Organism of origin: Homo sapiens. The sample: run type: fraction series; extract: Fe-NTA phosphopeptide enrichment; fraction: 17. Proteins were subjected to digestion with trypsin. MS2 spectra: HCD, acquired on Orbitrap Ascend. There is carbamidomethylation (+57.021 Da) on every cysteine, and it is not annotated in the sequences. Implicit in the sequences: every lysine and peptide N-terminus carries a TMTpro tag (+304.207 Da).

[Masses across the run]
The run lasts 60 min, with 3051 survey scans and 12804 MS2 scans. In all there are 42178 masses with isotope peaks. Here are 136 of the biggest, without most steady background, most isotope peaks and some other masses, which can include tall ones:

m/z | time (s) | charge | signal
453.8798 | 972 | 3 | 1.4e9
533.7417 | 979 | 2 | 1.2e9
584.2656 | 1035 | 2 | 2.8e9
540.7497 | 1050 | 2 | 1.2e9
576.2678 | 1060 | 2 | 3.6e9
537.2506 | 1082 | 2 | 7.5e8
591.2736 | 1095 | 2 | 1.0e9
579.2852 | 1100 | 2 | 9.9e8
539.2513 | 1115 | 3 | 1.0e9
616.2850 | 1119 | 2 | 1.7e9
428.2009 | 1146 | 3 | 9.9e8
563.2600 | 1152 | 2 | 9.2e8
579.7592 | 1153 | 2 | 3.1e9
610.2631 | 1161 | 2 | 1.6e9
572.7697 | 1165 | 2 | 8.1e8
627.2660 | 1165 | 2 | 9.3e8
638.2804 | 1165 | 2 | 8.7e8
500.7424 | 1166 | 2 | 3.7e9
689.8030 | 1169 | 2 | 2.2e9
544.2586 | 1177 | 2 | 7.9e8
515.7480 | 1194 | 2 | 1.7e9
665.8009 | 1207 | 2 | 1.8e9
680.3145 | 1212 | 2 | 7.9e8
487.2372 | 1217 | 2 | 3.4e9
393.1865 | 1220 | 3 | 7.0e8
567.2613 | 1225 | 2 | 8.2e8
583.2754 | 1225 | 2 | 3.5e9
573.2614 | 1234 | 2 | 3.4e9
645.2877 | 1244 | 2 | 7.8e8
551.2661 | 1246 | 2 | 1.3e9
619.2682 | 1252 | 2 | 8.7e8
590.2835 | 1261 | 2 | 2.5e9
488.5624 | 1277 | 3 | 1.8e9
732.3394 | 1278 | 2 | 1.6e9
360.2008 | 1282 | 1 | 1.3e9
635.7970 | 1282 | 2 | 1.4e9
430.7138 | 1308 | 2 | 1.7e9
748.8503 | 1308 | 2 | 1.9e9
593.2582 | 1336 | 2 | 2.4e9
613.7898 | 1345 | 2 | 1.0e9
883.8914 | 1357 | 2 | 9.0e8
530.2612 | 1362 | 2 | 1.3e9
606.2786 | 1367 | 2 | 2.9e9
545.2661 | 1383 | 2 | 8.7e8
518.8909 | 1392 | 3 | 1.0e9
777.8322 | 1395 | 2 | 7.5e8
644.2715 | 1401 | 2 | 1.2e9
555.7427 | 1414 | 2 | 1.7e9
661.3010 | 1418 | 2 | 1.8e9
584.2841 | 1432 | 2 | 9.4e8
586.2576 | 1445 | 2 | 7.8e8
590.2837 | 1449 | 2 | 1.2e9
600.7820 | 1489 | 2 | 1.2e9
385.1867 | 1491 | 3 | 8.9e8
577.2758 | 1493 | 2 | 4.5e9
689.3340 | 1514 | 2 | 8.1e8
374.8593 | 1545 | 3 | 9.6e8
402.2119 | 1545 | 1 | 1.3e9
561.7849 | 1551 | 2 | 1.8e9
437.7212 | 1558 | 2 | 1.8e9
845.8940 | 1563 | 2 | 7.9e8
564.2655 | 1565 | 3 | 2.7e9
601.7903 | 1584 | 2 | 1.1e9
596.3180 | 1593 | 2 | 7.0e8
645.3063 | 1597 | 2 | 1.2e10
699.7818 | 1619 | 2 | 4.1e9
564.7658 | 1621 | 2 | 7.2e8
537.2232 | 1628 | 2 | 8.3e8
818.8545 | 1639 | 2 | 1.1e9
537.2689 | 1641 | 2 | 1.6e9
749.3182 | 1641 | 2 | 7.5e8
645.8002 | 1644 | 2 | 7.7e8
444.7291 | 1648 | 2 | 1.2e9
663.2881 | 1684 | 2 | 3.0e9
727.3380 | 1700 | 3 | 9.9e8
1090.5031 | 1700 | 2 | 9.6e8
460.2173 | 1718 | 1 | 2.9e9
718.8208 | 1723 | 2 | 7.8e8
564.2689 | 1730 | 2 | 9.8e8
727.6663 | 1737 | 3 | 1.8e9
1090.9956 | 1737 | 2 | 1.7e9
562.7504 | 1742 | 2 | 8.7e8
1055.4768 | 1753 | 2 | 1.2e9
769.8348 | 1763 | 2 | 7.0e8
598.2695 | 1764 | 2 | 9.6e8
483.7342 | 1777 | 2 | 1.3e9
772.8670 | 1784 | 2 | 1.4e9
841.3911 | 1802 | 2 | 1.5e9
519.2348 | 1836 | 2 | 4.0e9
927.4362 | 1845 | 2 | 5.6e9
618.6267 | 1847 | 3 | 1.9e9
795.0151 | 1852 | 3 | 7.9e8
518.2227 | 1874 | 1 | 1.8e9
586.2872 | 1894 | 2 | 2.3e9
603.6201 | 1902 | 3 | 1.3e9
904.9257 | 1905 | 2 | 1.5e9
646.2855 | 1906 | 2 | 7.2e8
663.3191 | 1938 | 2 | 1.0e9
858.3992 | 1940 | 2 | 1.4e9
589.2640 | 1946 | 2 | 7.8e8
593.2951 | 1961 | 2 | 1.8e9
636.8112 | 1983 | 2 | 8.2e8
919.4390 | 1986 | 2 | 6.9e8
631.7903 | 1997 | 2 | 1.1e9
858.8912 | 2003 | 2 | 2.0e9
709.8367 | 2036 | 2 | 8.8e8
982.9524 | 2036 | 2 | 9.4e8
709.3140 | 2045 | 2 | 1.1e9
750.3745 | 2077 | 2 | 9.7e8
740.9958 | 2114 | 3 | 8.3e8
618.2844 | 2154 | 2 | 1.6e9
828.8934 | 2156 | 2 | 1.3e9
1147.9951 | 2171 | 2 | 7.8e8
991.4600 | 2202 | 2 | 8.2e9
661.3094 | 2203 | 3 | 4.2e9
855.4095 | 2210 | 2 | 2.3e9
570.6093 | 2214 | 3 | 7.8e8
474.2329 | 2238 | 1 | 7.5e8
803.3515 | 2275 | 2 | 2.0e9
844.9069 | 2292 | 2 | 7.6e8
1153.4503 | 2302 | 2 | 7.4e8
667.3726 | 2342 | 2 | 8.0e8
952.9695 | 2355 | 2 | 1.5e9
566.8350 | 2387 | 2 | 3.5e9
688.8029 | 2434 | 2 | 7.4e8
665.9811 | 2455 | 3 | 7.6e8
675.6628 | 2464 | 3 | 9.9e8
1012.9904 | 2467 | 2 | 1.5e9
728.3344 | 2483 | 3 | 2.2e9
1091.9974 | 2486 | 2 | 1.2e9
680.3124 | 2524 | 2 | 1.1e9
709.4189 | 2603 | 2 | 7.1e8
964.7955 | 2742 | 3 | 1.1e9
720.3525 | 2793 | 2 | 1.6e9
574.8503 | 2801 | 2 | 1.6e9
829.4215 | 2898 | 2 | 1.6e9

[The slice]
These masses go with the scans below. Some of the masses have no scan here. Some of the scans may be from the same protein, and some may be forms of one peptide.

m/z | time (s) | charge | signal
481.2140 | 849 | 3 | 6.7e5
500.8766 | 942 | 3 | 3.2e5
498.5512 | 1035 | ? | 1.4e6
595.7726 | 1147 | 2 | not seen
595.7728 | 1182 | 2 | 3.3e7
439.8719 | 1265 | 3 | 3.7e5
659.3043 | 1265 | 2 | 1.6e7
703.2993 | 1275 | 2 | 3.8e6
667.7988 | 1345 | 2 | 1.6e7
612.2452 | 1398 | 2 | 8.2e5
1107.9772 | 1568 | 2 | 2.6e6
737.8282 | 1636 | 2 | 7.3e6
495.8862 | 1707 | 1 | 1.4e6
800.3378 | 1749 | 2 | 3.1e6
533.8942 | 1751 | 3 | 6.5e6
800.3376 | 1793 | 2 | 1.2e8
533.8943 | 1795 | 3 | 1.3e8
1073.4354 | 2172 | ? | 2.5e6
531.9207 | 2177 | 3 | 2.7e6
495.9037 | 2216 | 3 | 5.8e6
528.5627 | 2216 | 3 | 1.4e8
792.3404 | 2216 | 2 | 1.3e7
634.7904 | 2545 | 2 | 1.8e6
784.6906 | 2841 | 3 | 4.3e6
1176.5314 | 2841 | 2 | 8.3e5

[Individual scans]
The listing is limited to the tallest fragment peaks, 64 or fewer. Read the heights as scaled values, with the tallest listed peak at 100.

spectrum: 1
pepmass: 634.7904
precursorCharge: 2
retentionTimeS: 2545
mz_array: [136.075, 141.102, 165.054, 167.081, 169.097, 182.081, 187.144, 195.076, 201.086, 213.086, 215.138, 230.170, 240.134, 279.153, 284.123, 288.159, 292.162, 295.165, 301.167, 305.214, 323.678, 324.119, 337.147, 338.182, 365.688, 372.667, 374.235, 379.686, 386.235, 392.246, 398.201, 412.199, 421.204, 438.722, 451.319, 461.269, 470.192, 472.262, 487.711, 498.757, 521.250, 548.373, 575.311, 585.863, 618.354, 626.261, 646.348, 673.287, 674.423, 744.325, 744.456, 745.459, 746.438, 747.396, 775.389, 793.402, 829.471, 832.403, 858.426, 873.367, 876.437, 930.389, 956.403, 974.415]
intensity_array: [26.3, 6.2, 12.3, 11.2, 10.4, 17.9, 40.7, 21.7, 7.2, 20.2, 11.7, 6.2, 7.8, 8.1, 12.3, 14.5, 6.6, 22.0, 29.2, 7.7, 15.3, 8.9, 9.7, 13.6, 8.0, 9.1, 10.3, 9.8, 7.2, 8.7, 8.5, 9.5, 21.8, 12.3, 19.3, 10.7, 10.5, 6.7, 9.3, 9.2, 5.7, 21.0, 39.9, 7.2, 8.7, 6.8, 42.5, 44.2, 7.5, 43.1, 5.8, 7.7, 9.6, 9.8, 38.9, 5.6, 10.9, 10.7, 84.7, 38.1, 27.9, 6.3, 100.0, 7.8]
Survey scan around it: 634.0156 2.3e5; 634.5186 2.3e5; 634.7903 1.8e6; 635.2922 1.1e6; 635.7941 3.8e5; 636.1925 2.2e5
Assigned peaks: 182.081 y1 +Y, 295.165 y2 +L, 392.246 b1 +S, 673.287 b3 +S(+79.97)N, 744.325 b4 +A, 873.367 b5 +E, 974.415 b6 +T, 461.269 b2-H3PO4, 575.311 b3-H3PO4, 646.348 b4-H3PO4, 775.389 b5-H3PO4, 876.437 b6-H3PO4, 956.403 b6-H2O, 187.144 internal TL-CO, 201.086 internal AE, 215.138 internal TL, 136.075 immonium Y, 305.214 tag ion
Assignment: SS(+79.97)NAETLY, fairly high, 95%

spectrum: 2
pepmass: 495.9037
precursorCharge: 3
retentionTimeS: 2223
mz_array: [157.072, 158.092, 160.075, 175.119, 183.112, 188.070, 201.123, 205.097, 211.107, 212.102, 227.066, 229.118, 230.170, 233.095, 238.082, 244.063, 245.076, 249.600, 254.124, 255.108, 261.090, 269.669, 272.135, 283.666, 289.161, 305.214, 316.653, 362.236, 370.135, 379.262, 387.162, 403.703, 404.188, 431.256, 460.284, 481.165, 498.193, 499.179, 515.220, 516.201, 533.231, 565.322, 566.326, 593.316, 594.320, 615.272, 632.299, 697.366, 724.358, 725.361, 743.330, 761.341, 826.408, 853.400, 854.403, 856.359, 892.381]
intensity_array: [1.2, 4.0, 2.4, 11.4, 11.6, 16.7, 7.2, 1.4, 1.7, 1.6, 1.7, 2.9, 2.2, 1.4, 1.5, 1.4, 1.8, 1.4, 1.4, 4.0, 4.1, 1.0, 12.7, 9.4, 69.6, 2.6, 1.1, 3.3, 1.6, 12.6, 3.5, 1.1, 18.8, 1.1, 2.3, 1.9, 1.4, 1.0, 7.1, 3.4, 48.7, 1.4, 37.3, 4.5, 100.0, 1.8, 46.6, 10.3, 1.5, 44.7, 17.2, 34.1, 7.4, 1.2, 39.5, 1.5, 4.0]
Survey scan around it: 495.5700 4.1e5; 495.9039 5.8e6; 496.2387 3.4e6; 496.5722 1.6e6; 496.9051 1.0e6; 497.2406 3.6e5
Assigned peaks: 175.119 y1 +R, 289.161 y2 +N, 404.188 y3 +D, 533.231 y4 +E, 632.299 y5 +V, 316.653 y5²⁺, 761.341 y6 +E, 892.381 y7 +M, 362.236 b1 +G, 431.256 b2 +S(-18.01), 594.320 b3 +Y, 725.361 b4 +M, 854.403 b5 +E, 158.092 y1-NH3, 272.135 y2-NH3, 387.162 y3-NH3, 515.220 y4-H2O, 516.201 y4-NH3, 615.272 y5-NH3, 743.330 y6-H2O, 566.326 a3, 697.366 a4, 826.408 a5, 201.123 internal EV-CO, 211.107 internal EV-H2O, 227.066 internal ED-H2O, 229.118 internal EV, 233.095 internal ME-CO, 245.076 internal ED, 261.090 internal ME, 305.214 tag ion
Assignment: GS(-18.01)YMEVEDNR, fairly high, 90%

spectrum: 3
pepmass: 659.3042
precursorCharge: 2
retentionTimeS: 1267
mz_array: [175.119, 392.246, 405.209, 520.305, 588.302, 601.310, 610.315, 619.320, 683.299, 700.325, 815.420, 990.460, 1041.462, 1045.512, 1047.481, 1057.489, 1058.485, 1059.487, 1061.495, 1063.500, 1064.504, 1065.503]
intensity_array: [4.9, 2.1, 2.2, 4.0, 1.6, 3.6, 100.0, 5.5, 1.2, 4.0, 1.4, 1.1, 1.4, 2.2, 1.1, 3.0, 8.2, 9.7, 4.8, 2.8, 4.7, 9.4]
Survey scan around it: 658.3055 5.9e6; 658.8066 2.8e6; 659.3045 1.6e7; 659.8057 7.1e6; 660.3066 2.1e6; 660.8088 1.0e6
Assigned peaks: 175.119 y1 +R, 405.209 y3 +TE, 392.246 b1 +S, 520.305 b2 +Q, 700.325 y6-H3PO4, 815.420 b5-H3PO4, 1045.512 b7-H3PO4, 610.315 precursor-H3PO4²⁺
Assignment: SQPS(+79.97)ETER, high, 98%

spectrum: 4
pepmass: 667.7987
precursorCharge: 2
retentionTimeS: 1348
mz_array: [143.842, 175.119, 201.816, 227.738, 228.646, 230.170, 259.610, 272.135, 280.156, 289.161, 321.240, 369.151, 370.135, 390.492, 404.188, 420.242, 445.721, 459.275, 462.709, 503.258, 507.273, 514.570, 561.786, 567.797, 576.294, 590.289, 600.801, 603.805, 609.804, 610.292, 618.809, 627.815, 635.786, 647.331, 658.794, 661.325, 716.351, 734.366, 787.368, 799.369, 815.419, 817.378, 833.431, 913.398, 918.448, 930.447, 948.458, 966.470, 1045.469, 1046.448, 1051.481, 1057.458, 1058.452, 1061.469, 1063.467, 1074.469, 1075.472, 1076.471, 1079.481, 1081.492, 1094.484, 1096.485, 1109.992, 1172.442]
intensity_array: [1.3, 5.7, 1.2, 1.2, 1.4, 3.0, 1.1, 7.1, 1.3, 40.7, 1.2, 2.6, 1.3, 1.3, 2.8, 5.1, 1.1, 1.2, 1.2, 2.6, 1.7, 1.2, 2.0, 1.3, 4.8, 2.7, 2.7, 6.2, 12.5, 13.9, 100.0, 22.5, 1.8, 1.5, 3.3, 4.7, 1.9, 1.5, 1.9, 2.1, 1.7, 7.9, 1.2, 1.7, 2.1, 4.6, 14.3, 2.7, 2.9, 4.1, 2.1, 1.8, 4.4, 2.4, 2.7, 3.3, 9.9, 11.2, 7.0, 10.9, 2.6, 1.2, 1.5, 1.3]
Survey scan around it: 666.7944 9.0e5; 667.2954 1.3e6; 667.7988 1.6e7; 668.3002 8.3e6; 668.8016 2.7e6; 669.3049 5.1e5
Assigned peaks: 175.119 y1 +R, 289.161 y2 +N, 404.188 y3 +D, 503.258 y4 +V, 590.289 y5 +S, 661.325 y6 +A, 420.242 b1 +D, 507.273 b2 +S, 272.135 y2-NH3, 817.378 y8-H3PO4, 576.294 b3-H3PO4, 647.331 b4-H3PO4, 734.366 b5-H3PO4, 833.431 b6-H3PO4, 913.398 b6-H2O, 948.458 b7-H3PO4, 618.809 precursor-H3PO4²⁺, 658.794 precursor-H2O²⁺
Assignment: DSS(+79.97)ASVDNR, high, 98%

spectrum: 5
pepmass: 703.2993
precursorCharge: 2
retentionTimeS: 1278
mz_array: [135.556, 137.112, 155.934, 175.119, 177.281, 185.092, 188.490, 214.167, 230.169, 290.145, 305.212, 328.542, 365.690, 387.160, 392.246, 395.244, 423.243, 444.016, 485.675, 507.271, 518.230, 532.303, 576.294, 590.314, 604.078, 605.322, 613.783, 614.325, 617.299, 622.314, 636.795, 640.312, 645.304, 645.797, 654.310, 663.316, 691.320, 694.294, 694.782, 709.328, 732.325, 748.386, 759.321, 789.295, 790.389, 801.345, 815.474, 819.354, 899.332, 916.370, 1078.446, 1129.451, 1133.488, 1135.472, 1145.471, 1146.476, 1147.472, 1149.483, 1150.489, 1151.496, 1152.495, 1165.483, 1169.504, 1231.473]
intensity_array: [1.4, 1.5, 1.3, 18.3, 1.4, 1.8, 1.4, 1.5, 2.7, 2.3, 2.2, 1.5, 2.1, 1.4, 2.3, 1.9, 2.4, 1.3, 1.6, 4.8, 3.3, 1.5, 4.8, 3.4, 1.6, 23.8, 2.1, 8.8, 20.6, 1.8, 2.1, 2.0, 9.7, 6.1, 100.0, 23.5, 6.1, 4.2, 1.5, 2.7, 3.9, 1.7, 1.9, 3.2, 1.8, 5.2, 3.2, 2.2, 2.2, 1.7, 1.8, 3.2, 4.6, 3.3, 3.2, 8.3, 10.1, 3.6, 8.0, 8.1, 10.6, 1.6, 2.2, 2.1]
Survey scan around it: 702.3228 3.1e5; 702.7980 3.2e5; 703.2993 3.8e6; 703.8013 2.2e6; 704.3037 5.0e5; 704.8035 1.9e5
Assigned peaks: 175.119 y1 +R, 290.145 y2 +D, 518.230 y4 +NN, 617.299 y5 +V, 732.325 y6 +D, 899.332 y7 +S(+79.97), 392.246 b1 +S, 507.271 b2 +D, 789.295 b4 +S(+79.97)D, 1231.473 b8, 387.160 y3-NH3, 801.345 y7-H3PO4, 916.370 y8-H3PO4, 576.294 b3-H3PO4, 691.320 b4-H3PO4, 790.389 b5-H3PO4, 654.310 precursor-H3PO4²⁺, 694.294 precursor-H2O²⁺, 694.782 precursor-NH3²⁺, 305.212 tag ion
Assignment: SDS(+79.97)DVNNDR, high, 99%

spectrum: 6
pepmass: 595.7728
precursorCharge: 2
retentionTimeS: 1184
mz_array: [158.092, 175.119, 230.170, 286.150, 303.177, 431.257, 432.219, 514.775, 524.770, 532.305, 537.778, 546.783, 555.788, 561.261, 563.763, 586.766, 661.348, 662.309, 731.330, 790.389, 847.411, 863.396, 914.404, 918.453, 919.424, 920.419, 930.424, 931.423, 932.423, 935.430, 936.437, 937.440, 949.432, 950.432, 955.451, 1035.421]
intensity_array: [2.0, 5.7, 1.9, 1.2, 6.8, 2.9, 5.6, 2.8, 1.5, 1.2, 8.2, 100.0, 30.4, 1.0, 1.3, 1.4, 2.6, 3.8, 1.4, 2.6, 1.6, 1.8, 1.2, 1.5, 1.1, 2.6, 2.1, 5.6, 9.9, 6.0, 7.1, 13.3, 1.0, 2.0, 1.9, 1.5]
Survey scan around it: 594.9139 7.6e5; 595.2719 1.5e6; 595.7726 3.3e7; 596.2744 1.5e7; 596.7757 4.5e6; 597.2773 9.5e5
Assigned peaks: 175.119 y1 +R, 303.177 y3 +GA, 432.219 y4 +E, 561.261 y5 +E, 662.309 y6 +T, 158.092 y1-NH3, 286.150 y3-NH3, 731.330 y7-H3PO4, 431.257 b2-H3PO4, 532.305 b3-H3PO4, 661.348 b4-H3PO4, 790.389 b5-H3PO4, 847.411 b6-H3PO4, 918.453 b7-H3PO4, 546.783 precursor-H3PO4²⁺, 586.766 precursor-H2O²⁺
Assignment: GS(+79.97)TEEGAR, high, 98%

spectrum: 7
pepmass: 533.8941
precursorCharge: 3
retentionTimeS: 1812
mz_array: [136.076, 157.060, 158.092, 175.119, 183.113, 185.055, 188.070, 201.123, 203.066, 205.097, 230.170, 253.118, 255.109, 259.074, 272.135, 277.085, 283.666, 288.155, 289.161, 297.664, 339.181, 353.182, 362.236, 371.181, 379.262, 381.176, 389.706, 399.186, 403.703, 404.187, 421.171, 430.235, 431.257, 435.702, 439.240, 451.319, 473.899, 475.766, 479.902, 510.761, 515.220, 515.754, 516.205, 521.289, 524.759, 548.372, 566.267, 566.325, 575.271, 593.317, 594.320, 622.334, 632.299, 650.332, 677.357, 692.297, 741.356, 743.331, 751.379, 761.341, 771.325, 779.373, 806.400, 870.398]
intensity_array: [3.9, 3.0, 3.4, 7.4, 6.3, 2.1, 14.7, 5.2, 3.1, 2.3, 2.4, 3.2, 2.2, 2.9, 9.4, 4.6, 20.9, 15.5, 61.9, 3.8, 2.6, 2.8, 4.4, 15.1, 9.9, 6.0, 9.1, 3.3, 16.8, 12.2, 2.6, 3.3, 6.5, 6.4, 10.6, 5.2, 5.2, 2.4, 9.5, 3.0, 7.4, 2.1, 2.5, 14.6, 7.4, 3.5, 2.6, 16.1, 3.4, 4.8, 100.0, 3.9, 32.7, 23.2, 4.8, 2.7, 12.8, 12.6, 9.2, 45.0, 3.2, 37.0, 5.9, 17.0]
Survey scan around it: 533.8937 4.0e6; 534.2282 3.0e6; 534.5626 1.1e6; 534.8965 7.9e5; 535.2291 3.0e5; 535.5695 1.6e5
Against scan 2, this peptide measures about 113.97 Da heavier. Recurring here: scan 2's b1, y1, y2, y3, y5 and y6.
Assigned peaks: 175.119 y1 +R, 289.161 y2 +N, 404.187 y3 +D, 632.299 y5 +VE, 761.341 y6 +E, 381.176 y6²⁺, 362.236 b1 +G, 692.297 b3 +S(+79.97)Y, 158.092 y1-NH3, 272.135 y2-NH3, 515.220 y4-H2O, 516.205 y4-NH3, 743.331 y6-H2O, 431.257 b2-H3PO4, 594.320 b3-H3PO4, 741.356 b4-H3PO4, 870.398 b5-H3PO4, 259.074 internal M(+15.99)E-H2O, 277.085 internal M(+15.99)E, 136.076 immonium Y
Assignment: GS(+79.97)YM(+15.99)EVEDNR, high, 99%

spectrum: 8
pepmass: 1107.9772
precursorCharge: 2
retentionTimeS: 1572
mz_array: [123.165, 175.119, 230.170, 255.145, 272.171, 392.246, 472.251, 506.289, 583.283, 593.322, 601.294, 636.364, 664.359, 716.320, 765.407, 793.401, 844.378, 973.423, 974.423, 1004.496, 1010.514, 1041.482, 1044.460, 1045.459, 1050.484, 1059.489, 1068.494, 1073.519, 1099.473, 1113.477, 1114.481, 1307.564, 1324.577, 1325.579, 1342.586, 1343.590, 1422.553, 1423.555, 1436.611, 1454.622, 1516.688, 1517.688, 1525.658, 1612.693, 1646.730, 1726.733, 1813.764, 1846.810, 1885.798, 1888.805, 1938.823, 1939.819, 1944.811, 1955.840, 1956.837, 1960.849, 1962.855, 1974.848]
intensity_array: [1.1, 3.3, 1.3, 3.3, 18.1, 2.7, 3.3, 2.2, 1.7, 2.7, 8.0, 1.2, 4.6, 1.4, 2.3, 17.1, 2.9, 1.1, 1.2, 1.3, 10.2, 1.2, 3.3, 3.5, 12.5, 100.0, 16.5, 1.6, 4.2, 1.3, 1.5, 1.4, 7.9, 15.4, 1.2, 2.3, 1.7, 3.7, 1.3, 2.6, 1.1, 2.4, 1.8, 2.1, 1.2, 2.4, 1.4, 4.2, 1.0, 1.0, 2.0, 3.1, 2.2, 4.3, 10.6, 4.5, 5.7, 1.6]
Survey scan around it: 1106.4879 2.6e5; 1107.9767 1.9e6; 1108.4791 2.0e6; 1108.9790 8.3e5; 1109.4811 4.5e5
Assigned peaks: 175.119 y1 +R, 272.171 y2 +P, 472.251 y4 +AE, 601.294 y5 +E, 716.320 y6 +D, 844.378 y7 +Q, 973.423 y8 +E, 1044.460 y9 +A, 1422.553 y12 +PNS(+79.97), 392.246 b1 +S, 506.289 b2 +N, 593.322 b3 +S, 664.359 b4 +A, 793.401 b5 +E, 1004.496 b7 +PN, 255.145 y2-NH3, 583.283 y5-H2O, 1113.477 y10-H3PO4, 1324.577 y12-H3PO4, 1073.519 b8-H3PO4, 1516.688 b12-H3PO4, 636.364 a4, 765.407 a5, 1099.473 precursor-NH3²⁺, 974.423 y8 M+1, 1045.459 y9 M+1, 1114.481 y10-H3PO4 M+1
Assignment: SNSAEPNS(+79.97)AEQDEAEPR, high, 99%

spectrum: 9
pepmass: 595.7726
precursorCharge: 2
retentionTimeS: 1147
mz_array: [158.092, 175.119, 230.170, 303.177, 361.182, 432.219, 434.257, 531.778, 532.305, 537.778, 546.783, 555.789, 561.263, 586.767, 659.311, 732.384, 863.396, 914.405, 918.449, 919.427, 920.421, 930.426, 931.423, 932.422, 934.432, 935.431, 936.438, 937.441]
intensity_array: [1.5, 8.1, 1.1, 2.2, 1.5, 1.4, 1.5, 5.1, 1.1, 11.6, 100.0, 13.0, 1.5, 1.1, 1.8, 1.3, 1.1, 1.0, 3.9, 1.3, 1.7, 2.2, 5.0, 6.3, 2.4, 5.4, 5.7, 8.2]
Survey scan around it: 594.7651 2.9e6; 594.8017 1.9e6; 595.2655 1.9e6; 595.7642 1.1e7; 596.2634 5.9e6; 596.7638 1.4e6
The same precursor as scan 6. The peaks in common include scan 6's y1, y3, y4 and y5.
Assigned peaks: 175.119 y1 +R, 303.177 y3 +GA, 432.219 y4 +E, 561.263 y5 +E, 158.092 y1-NH3, 532.305 b3-H3PO4, 918.449 b7-H3PO4, 546.783 precursor-H3PO4²⁺, 586.767 precursor-H2O²⁺
Assignment: GS(+79.97)TEEGAR, medium, 65% or GST(+79.97)EEGAR, very low, 35%
The doubt is over which residue is modified.

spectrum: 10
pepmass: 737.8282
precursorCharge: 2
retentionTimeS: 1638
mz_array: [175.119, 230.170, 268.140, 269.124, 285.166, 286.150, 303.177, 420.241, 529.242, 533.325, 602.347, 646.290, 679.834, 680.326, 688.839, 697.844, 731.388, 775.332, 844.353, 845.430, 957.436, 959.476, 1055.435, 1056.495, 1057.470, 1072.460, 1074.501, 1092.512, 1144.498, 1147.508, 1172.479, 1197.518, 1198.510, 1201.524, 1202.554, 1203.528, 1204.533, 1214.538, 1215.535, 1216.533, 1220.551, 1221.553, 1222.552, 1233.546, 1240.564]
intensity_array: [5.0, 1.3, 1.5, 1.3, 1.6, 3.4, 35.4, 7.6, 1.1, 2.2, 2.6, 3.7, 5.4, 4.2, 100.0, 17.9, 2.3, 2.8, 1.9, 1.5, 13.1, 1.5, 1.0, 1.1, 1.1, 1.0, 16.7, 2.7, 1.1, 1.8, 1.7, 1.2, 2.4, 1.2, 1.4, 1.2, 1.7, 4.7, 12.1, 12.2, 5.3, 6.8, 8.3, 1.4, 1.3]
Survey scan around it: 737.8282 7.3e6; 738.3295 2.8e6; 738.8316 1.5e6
Assigned peaks: 175.119 y1 +R, 303.177 y2 +Q, 646.290 y5 +NND, 775.332 y6 +E, 420.241 b1 +D, 533.325 b2 +L, 1172.479 b7, 285.166 y2-H2O, 286.150 y2-NH3, 844.353 y7-H3PO4, 957.436 y8-H3PO4, 602.347 b3-H3PO4, 731.388 b4-H3PO4, 845.430 b5-H3PO4, 959.476 b6-H3PO4, 1074.501 b7-H3PO4, 1202.554 b8-H3PO4, 688.839 precursor-H3PO4²⁺
Assignment: DLS(+79.97)ENNDQR, high, 99%

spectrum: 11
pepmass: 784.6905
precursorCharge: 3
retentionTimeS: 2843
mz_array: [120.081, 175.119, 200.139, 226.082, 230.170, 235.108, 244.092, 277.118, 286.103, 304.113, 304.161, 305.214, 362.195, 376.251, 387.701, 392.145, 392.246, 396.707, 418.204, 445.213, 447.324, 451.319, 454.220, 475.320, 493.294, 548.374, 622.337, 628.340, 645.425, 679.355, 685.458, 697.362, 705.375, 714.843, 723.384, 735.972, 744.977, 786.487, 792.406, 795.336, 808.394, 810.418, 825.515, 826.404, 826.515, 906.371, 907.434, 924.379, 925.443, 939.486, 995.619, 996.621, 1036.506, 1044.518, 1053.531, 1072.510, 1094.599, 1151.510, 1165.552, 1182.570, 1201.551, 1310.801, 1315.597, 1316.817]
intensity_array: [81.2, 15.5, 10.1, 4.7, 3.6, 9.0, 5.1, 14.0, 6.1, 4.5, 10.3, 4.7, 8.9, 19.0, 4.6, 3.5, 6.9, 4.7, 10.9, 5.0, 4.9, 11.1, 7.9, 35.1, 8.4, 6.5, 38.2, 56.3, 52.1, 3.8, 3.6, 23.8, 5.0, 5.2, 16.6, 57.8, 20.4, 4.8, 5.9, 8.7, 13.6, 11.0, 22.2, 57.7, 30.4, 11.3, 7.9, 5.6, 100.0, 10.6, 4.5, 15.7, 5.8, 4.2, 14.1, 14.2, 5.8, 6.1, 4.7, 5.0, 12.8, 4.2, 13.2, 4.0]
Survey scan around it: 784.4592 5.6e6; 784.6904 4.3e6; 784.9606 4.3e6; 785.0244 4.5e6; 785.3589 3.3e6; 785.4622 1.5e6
Assigned peaks: 175.119 y1 +R, 304.161 y2 +E, 418.204 y3 +N, 628.340 y5 +PL, 795.336 y6 +S(+79.97), 924.379 y7 +E, 1151.510 y9 +NI, 392.246 b1 +S, 493.294 b2 +T, 622.337 b3 +E, 723.384 b4 +T, 810.418 b5 +S, 925.443 b6 +D, 1072.510 b7 +F, 1201.551 b8 +E, 1315.597 b9 +N, 697.362 y6-H3PO4, 826.404 y7-H3PO4, 906.371 y7-H2O, 939.486 y8-H3PO4, 1053.531 y9-H3PO4, 1182.570 y10-H3PO4, 705.375 b4-H2O, 792.406 b5-H2O, 907.434 b6-H2O, 1044.518 a7, 226.082 internal EN-H2O, 244.092 internal EN, 277.118 internal FE, 286.103 internal TSD-H2O, 304.113 internal TSD, 392.145 internal DFE, 120.081 immonium F, 305.214 tag ion
Assignment: STETSDFENIES(+79.97)PLNER, high, 99%

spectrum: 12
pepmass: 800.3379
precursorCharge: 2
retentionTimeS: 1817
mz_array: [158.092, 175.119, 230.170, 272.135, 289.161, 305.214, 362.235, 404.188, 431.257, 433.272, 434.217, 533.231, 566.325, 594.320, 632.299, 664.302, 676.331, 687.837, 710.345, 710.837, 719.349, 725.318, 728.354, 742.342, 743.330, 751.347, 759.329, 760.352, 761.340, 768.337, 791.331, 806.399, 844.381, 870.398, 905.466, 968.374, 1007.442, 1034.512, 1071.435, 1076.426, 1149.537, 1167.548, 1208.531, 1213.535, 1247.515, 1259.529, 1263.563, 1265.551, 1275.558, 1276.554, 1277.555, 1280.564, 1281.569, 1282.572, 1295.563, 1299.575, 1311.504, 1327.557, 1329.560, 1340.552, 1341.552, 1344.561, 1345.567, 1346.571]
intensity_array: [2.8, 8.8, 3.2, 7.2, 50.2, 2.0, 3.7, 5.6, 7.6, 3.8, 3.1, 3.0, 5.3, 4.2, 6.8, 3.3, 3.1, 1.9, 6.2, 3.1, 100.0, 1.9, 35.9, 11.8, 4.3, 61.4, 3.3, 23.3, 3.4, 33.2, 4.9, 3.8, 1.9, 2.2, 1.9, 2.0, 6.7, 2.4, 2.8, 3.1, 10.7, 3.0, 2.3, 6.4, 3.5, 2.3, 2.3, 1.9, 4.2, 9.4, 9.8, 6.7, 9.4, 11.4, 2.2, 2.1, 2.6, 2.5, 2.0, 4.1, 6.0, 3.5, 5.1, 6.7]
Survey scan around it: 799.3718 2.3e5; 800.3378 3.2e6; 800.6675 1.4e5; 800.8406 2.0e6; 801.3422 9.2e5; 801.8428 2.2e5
The same neutral mass as scan 7, at another charge and at about the same time. Shared peaks include that scan's b1, y1, y2, y3, y5 and y6.
Assigned peaks: 175.119 y1 +R, 289.161 y2 +N, 404.188 y3 +D, 533.231 y4 +E, 632.299 y5 +V, 761.340 y6 +E, 1071.435 y8 +YM(+15.99), 362.235 b1 +G, 968.374 b5, 1311.504 b8 +VED, 158.092 y1-NH3, 272.135 y2-NH3, 743.330 y6-H2O, 844.381 y7-CH4SO, 1007.442 y8-CH4SO, 431.257 b2-H3PO4, 594.320 b3-H3PO4, 870.398 b5-H3PO4, 1213.535 b8-H3PO4, 1247.515 b8-CH4SO, 664.302 a3, 751.347 precursor-H3PO4²⁺, 768.337 precursor-CH4SO²⁺, 791.331 precursor-H2O²⁺, 305.214 tag ion
Assignment: GS(+79.97)YM(+15.99)EVEDNR, high, 99%

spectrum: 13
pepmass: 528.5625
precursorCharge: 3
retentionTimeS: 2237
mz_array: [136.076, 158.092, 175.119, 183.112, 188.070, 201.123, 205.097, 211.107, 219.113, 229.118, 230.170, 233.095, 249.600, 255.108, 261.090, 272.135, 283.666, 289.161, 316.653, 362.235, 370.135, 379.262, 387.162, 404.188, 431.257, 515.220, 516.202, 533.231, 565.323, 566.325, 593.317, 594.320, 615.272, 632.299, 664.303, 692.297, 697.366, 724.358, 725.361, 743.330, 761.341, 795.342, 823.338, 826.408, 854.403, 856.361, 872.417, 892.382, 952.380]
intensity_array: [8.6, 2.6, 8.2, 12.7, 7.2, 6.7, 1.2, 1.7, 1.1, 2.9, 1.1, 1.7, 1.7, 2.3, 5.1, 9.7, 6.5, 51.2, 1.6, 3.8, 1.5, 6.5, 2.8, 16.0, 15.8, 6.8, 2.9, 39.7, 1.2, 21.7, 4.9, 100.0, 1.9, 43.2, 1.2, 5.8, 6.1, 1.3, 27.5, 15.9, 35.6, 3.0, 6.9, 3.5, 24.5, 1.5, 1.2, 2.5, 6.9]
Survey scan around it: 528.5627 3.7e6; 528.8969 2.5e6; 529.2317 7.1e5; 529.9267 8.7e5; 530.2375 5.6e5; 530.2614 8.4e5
Relative to scan 7, this peptide measures about 15.99 Da lighter. The peaks in common include scan 7's b1, b3, y1, y2, y3, y5 and y6.
Assigned peaks: 175.119 y1 +R, 289.161 y2 +N, 404.188 y3 +D, 533.231 y4 +E, 632.299 y5 +V, 316.653 y5²⁺, 761.341 y6 +E, 892.382 y7 +M, 362.235 b1 +G, 692.297 b3 +S(+79.97)Y, 823.338 b4 +M, 952.380 b5 +E, 158.092 y1-NH3, 272.135 y2-NH3, 387.162 y3-NH3, 515.220 y4-H2O, 516.202 y4-NH3, 615.272 y5-NH3, 743.330 y6-H2O, 431.257 b2-H3PO4, 594.320 b3-H3PO4, 725.361 b4-H3PO4, 854.403 b5-H3PO4, 664.303 a3, 795.342 a4, 201.123 internal EV-CO, 211.107 internal EV-H2O, 229.118 internal EV, 233.095 internal ME-CO, 261.090 internal ME, 136.076 immonium Y
Assignment: GS(+79.97)YMEVEDNR, high, 99%

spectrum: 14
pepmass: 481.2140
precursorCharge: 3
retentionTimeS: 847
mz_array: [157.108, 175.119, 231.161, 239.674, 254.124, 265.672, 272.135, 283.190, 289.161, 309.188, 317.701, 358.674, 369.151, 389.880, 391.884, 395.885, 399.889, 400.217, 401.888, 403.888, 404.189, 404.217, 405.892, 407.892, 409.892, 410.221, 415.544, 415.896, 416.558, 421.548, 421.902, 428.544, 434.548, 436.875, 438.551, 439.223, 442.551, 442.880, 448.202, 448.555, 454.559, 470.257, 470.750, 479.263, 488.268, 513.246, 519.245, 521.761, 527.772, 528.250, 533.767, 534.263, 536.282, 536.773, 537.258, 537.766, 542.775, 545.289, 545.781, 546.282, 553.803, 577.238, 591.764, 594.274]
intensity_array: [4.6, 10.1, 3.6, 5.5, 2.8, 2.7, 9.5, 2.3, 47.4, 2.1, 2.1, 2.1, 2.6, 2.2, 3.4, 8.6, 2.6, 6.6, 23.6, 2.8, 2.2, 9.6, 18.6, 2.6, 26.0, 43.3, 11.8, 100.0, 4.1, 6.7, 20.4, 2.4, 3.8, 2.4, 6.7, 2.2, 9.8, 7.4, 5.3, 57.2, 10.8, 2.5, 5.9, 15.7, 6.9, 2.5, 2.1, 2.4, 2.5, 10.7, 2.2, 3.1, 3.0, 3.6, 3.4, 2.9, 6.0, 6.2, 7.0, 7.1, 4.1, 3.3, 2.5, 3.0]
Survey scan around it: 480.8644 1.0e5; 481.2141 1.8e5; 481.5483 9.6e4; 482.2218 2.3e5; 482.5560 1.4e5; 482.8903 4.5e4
Assigned peaks: 175.119 y1 +R, 289.161 y2 +N, 404.189 y3 +D, 231.161 b1²⁺ +R, 577.238 b6²⁺, 157.108 y1-H2O, 272.135 y2-NH3, 358.674 y6-H3PO4²⁺, 265.672 b2-H3PO4²⁺, 309.188 b3-H3PO4²⁺, 528.250 b6-H3PO4²⁺, 448.555 precursor-H3PO4³⁺
Assignment: RS(+79.97)SS(+79.97)RDNR, medium, 65% or RS(+79.97)S(+79.97)SRDNR, very low, 25% or RSS(+79.97)S(+79.97)RDNR, very low, 5%
The doubt is over which residue is modified.

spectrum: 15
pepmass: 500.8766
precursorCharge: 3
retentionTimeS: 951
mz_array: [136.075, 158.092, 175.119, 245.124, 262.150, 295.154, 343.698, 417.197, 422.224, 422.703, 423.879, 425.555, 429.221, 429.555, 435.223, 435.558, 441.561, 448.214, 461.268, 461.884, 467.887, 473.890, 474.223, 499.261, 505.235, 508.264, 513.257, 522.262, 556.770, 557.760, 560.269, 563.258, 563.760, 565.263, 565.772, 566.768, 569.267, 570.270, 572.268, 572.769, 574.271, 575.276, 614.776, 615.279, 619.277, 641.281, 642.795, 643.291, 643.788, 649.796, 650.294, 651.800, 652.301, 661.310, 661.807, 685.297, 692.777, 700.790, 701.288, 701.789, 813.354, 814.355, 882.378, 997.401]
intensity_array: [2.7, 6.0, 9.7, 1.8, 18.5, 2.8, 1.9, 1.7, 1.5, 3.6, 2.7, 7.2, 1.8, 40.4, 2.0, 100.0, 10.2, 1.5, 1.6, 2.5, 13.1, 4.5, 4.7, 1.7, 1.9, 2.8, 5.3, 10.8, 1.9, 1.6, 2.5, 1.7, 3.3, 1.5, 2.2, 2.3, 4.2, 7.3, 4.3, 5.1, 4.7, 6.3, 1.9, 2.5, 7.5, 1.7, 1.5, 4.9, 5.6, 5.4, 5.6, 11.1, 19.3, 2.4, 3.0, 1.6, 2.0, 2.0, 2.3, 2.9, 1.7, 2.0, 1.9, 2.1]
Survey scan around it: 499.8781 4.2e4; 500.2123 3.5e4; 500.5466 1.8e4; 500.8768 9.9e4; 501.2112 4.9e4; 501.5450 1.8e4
Assigned peaks: no ion series assigned
Assignment: no peptide assigned

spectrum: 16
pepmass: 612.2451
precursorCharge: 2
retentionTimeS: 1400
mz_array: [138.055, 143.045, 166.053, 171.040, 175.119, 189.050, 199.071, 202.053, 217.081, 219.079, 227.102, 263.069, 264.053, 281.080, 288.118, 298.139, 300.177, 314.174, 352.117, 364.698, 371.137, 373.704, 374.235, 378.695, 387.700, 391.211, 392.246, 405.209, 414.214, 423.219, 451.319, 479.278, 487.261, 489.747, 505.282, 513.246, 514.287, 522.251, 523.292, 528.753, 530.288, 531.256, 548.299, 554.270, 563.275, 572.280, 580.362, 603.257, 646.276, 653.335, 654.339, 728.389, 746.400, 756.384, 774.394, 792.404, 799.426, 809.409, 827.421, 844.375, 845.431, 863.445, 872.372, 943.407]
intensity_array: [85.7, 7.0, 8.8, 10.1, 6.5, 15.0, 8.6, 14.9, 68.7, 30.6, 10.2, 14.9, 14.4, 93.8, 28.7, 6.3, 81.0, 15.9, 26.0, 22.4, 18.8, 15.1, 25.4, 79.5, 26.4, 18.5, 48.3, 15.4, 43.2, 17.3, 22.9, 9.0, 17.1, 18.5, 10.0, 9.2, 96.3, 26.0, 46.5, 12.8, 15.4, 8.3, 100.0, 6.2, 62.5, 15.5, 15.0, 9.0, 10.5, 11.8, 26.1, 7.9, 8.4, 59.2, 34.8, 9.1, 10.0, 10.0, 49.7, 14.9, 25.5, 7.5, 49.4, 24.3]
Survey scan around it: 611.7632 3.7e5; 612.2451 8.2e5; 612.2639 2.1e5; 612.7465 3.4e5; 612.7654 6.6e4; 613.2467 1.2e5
Assigned peaks: 281.080 y2 +M(+15.99)D, 352.117 y3 +A, 392.246 b1 +S, 479.278 b2 +S, 646.276 b3 +S(+79.97), 872.372 b5 +PE, 943.407 b6 +A, 217.081 y2-CH4SO, 263.069 y2-H2O, 288.118 y3-CH4SO, 548.299 b3-H3PO4, 774.394 b5-H3PO4, 845.431 b6-H3PO4, 844.375 a5, 298.139 internal PEA
Assignment: SSS(+79.97)PEAM(+15.99)D, high, 99%

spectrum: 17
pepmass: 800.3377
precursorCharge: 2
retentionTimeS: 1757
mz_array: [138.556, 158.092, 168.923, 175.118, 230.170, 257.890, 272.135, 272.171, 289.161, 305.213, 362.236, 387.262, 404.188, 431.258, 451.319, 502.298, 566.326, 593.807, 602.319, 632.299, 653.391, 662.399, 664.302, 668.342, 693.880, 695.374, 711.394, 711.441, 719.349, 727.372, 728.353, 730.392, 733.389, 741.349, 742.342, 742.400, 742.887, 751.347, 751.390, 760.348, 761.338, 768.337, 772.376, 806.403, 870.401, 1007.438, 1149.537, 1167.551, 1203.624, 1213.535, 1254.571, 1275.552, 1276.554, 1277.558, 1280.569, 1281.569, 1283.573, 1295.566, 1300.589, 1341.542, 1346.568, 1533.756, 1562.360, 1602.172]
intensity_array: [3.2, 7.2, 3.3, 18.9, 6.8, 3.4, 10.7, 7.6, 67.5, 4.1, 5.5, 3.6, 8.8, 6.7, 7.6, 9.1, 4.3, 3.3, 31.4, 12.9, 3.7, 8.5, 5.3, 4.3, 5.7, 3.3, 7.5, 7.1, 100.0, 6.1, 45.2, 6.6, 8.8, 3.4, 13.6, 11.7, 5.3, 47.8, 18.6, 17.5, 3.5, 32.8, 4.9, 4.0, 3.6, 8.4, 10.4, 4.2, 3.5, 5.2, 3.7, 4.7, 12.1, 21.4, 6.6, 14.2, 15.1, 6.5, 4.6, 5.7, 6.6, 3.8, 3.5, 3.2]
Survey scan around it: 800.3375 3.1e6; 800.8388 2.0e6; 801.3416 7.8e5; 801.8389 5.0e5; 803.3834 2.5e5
The same neutral mass as scan 7, in a different charge state. Shared peaks include scan 7's b1, y1, y2, y3, y5 and y6.
Assigned peaks: 175.118 y1 +R, 289.161 y2 +N, 404.188 y3 +D, 632.299 y5 +VE, 761.338 y6 +E, 362.236 b1 +G, 158.092 y1-NH3, 272.135 y2-NH3, 1007.438 y8-CH4SO, 431.258 b2-H3PO4, 741.349 b4-H3PO4, 870.401 b5-H3PO4, 1213.535 b8-H3PO4, 664.302 a3, 751.347 precursor-H3PO4²⁺, 768.337 precursor-CH4SO²⁺, 305.213 tag ion
Assignment: GS(+79.97)YM(+15.99)EVEDNR, high, 99%

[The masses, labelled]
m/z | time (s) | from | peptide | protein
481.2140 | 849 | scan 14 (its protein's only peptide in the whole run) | RS(+79.97)SS(+79.97)RDNR (site uncertain) | SON (rests on one peptide)
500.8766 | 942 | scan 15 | unlabelled | -
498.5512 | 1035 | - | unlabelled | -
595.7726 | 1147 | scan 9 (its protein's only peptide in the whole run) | GS(+79.97)TEEGAR (site uncertain) | ANTXR2 (rests on one peptide)
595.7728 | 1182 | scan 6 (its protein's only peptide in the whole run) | GS(+79.97)TEEGAR | ANTXR2 (rests on one peptide)
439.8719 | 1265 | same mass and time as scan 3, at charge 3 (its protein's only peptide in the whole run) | SQPS(+79.97)ETER | ITGA3 (rests on one peptide)
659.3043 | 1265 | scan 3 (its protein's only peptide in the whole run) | SQPS(+79.97)ETER | ITGA3 (rests on one peptide)
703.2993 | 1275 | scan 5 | SDS(+79.97)DVNNDR | USP47
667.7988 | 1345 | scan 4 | DSS(+79.97)ASVDNR | USP47
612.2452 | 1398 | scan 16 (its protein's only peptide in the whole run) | SSS(+79.97)PEAM(+15.99)D | ZNF580 (rests on one peptide)
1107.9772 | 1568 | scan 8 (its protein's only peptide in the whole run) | SNSAEPNS(+79.97)AEQDEAEPR | OLFML2A (rests on one peptide)
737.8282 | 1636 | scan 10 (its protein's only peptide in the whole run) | DLS(+79.97)ENNDQR | GOLM1 (rests on one peptide)
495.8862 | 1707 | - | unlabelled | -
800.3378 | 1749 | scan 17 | GS(+79.97)YM(+15.99)EVEDNR | AQP4
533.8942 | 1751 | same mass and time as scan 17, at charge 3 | GS(+79.97)YM(+15.99)EVEDNR | AQP4
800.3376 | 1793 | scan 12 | GS(+79.97)YM(+15.99)EVEDNR | AQP4
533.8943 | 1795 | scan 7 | GS(+79.97)YM(+15.99)EVEDNR | AQP4
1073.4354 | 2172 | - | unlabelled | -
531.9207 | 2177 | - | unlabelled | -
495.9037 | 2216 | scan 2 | GS(-18.01)YMEVEDNR | AQP4
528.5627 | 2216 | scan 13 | GS(+79.97)YMEVEDNR | AQP4
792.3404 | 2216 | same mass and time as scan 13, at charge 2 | GS(+79.97)YMEVEDNR | AQP4
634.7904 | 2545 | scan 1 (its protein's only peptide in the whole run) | SS(+79.97)NAETLY | PSME3 (rests on one peptide)
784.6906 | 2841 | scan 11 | STETSDFENIES(+79.97)PLNER | USP47
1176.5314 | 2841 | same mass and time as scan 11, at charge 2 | STETSDFENIES(+79.97)PLNER | USP47

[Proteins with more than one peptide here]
- Scans 4, 5 and 11: 3 peptides of Ubiquitin carboxyl-terminal hydrolase 47 (USP47, Q96K76). These scans cover residues 899-924 and 944-952 of its 1375 residues.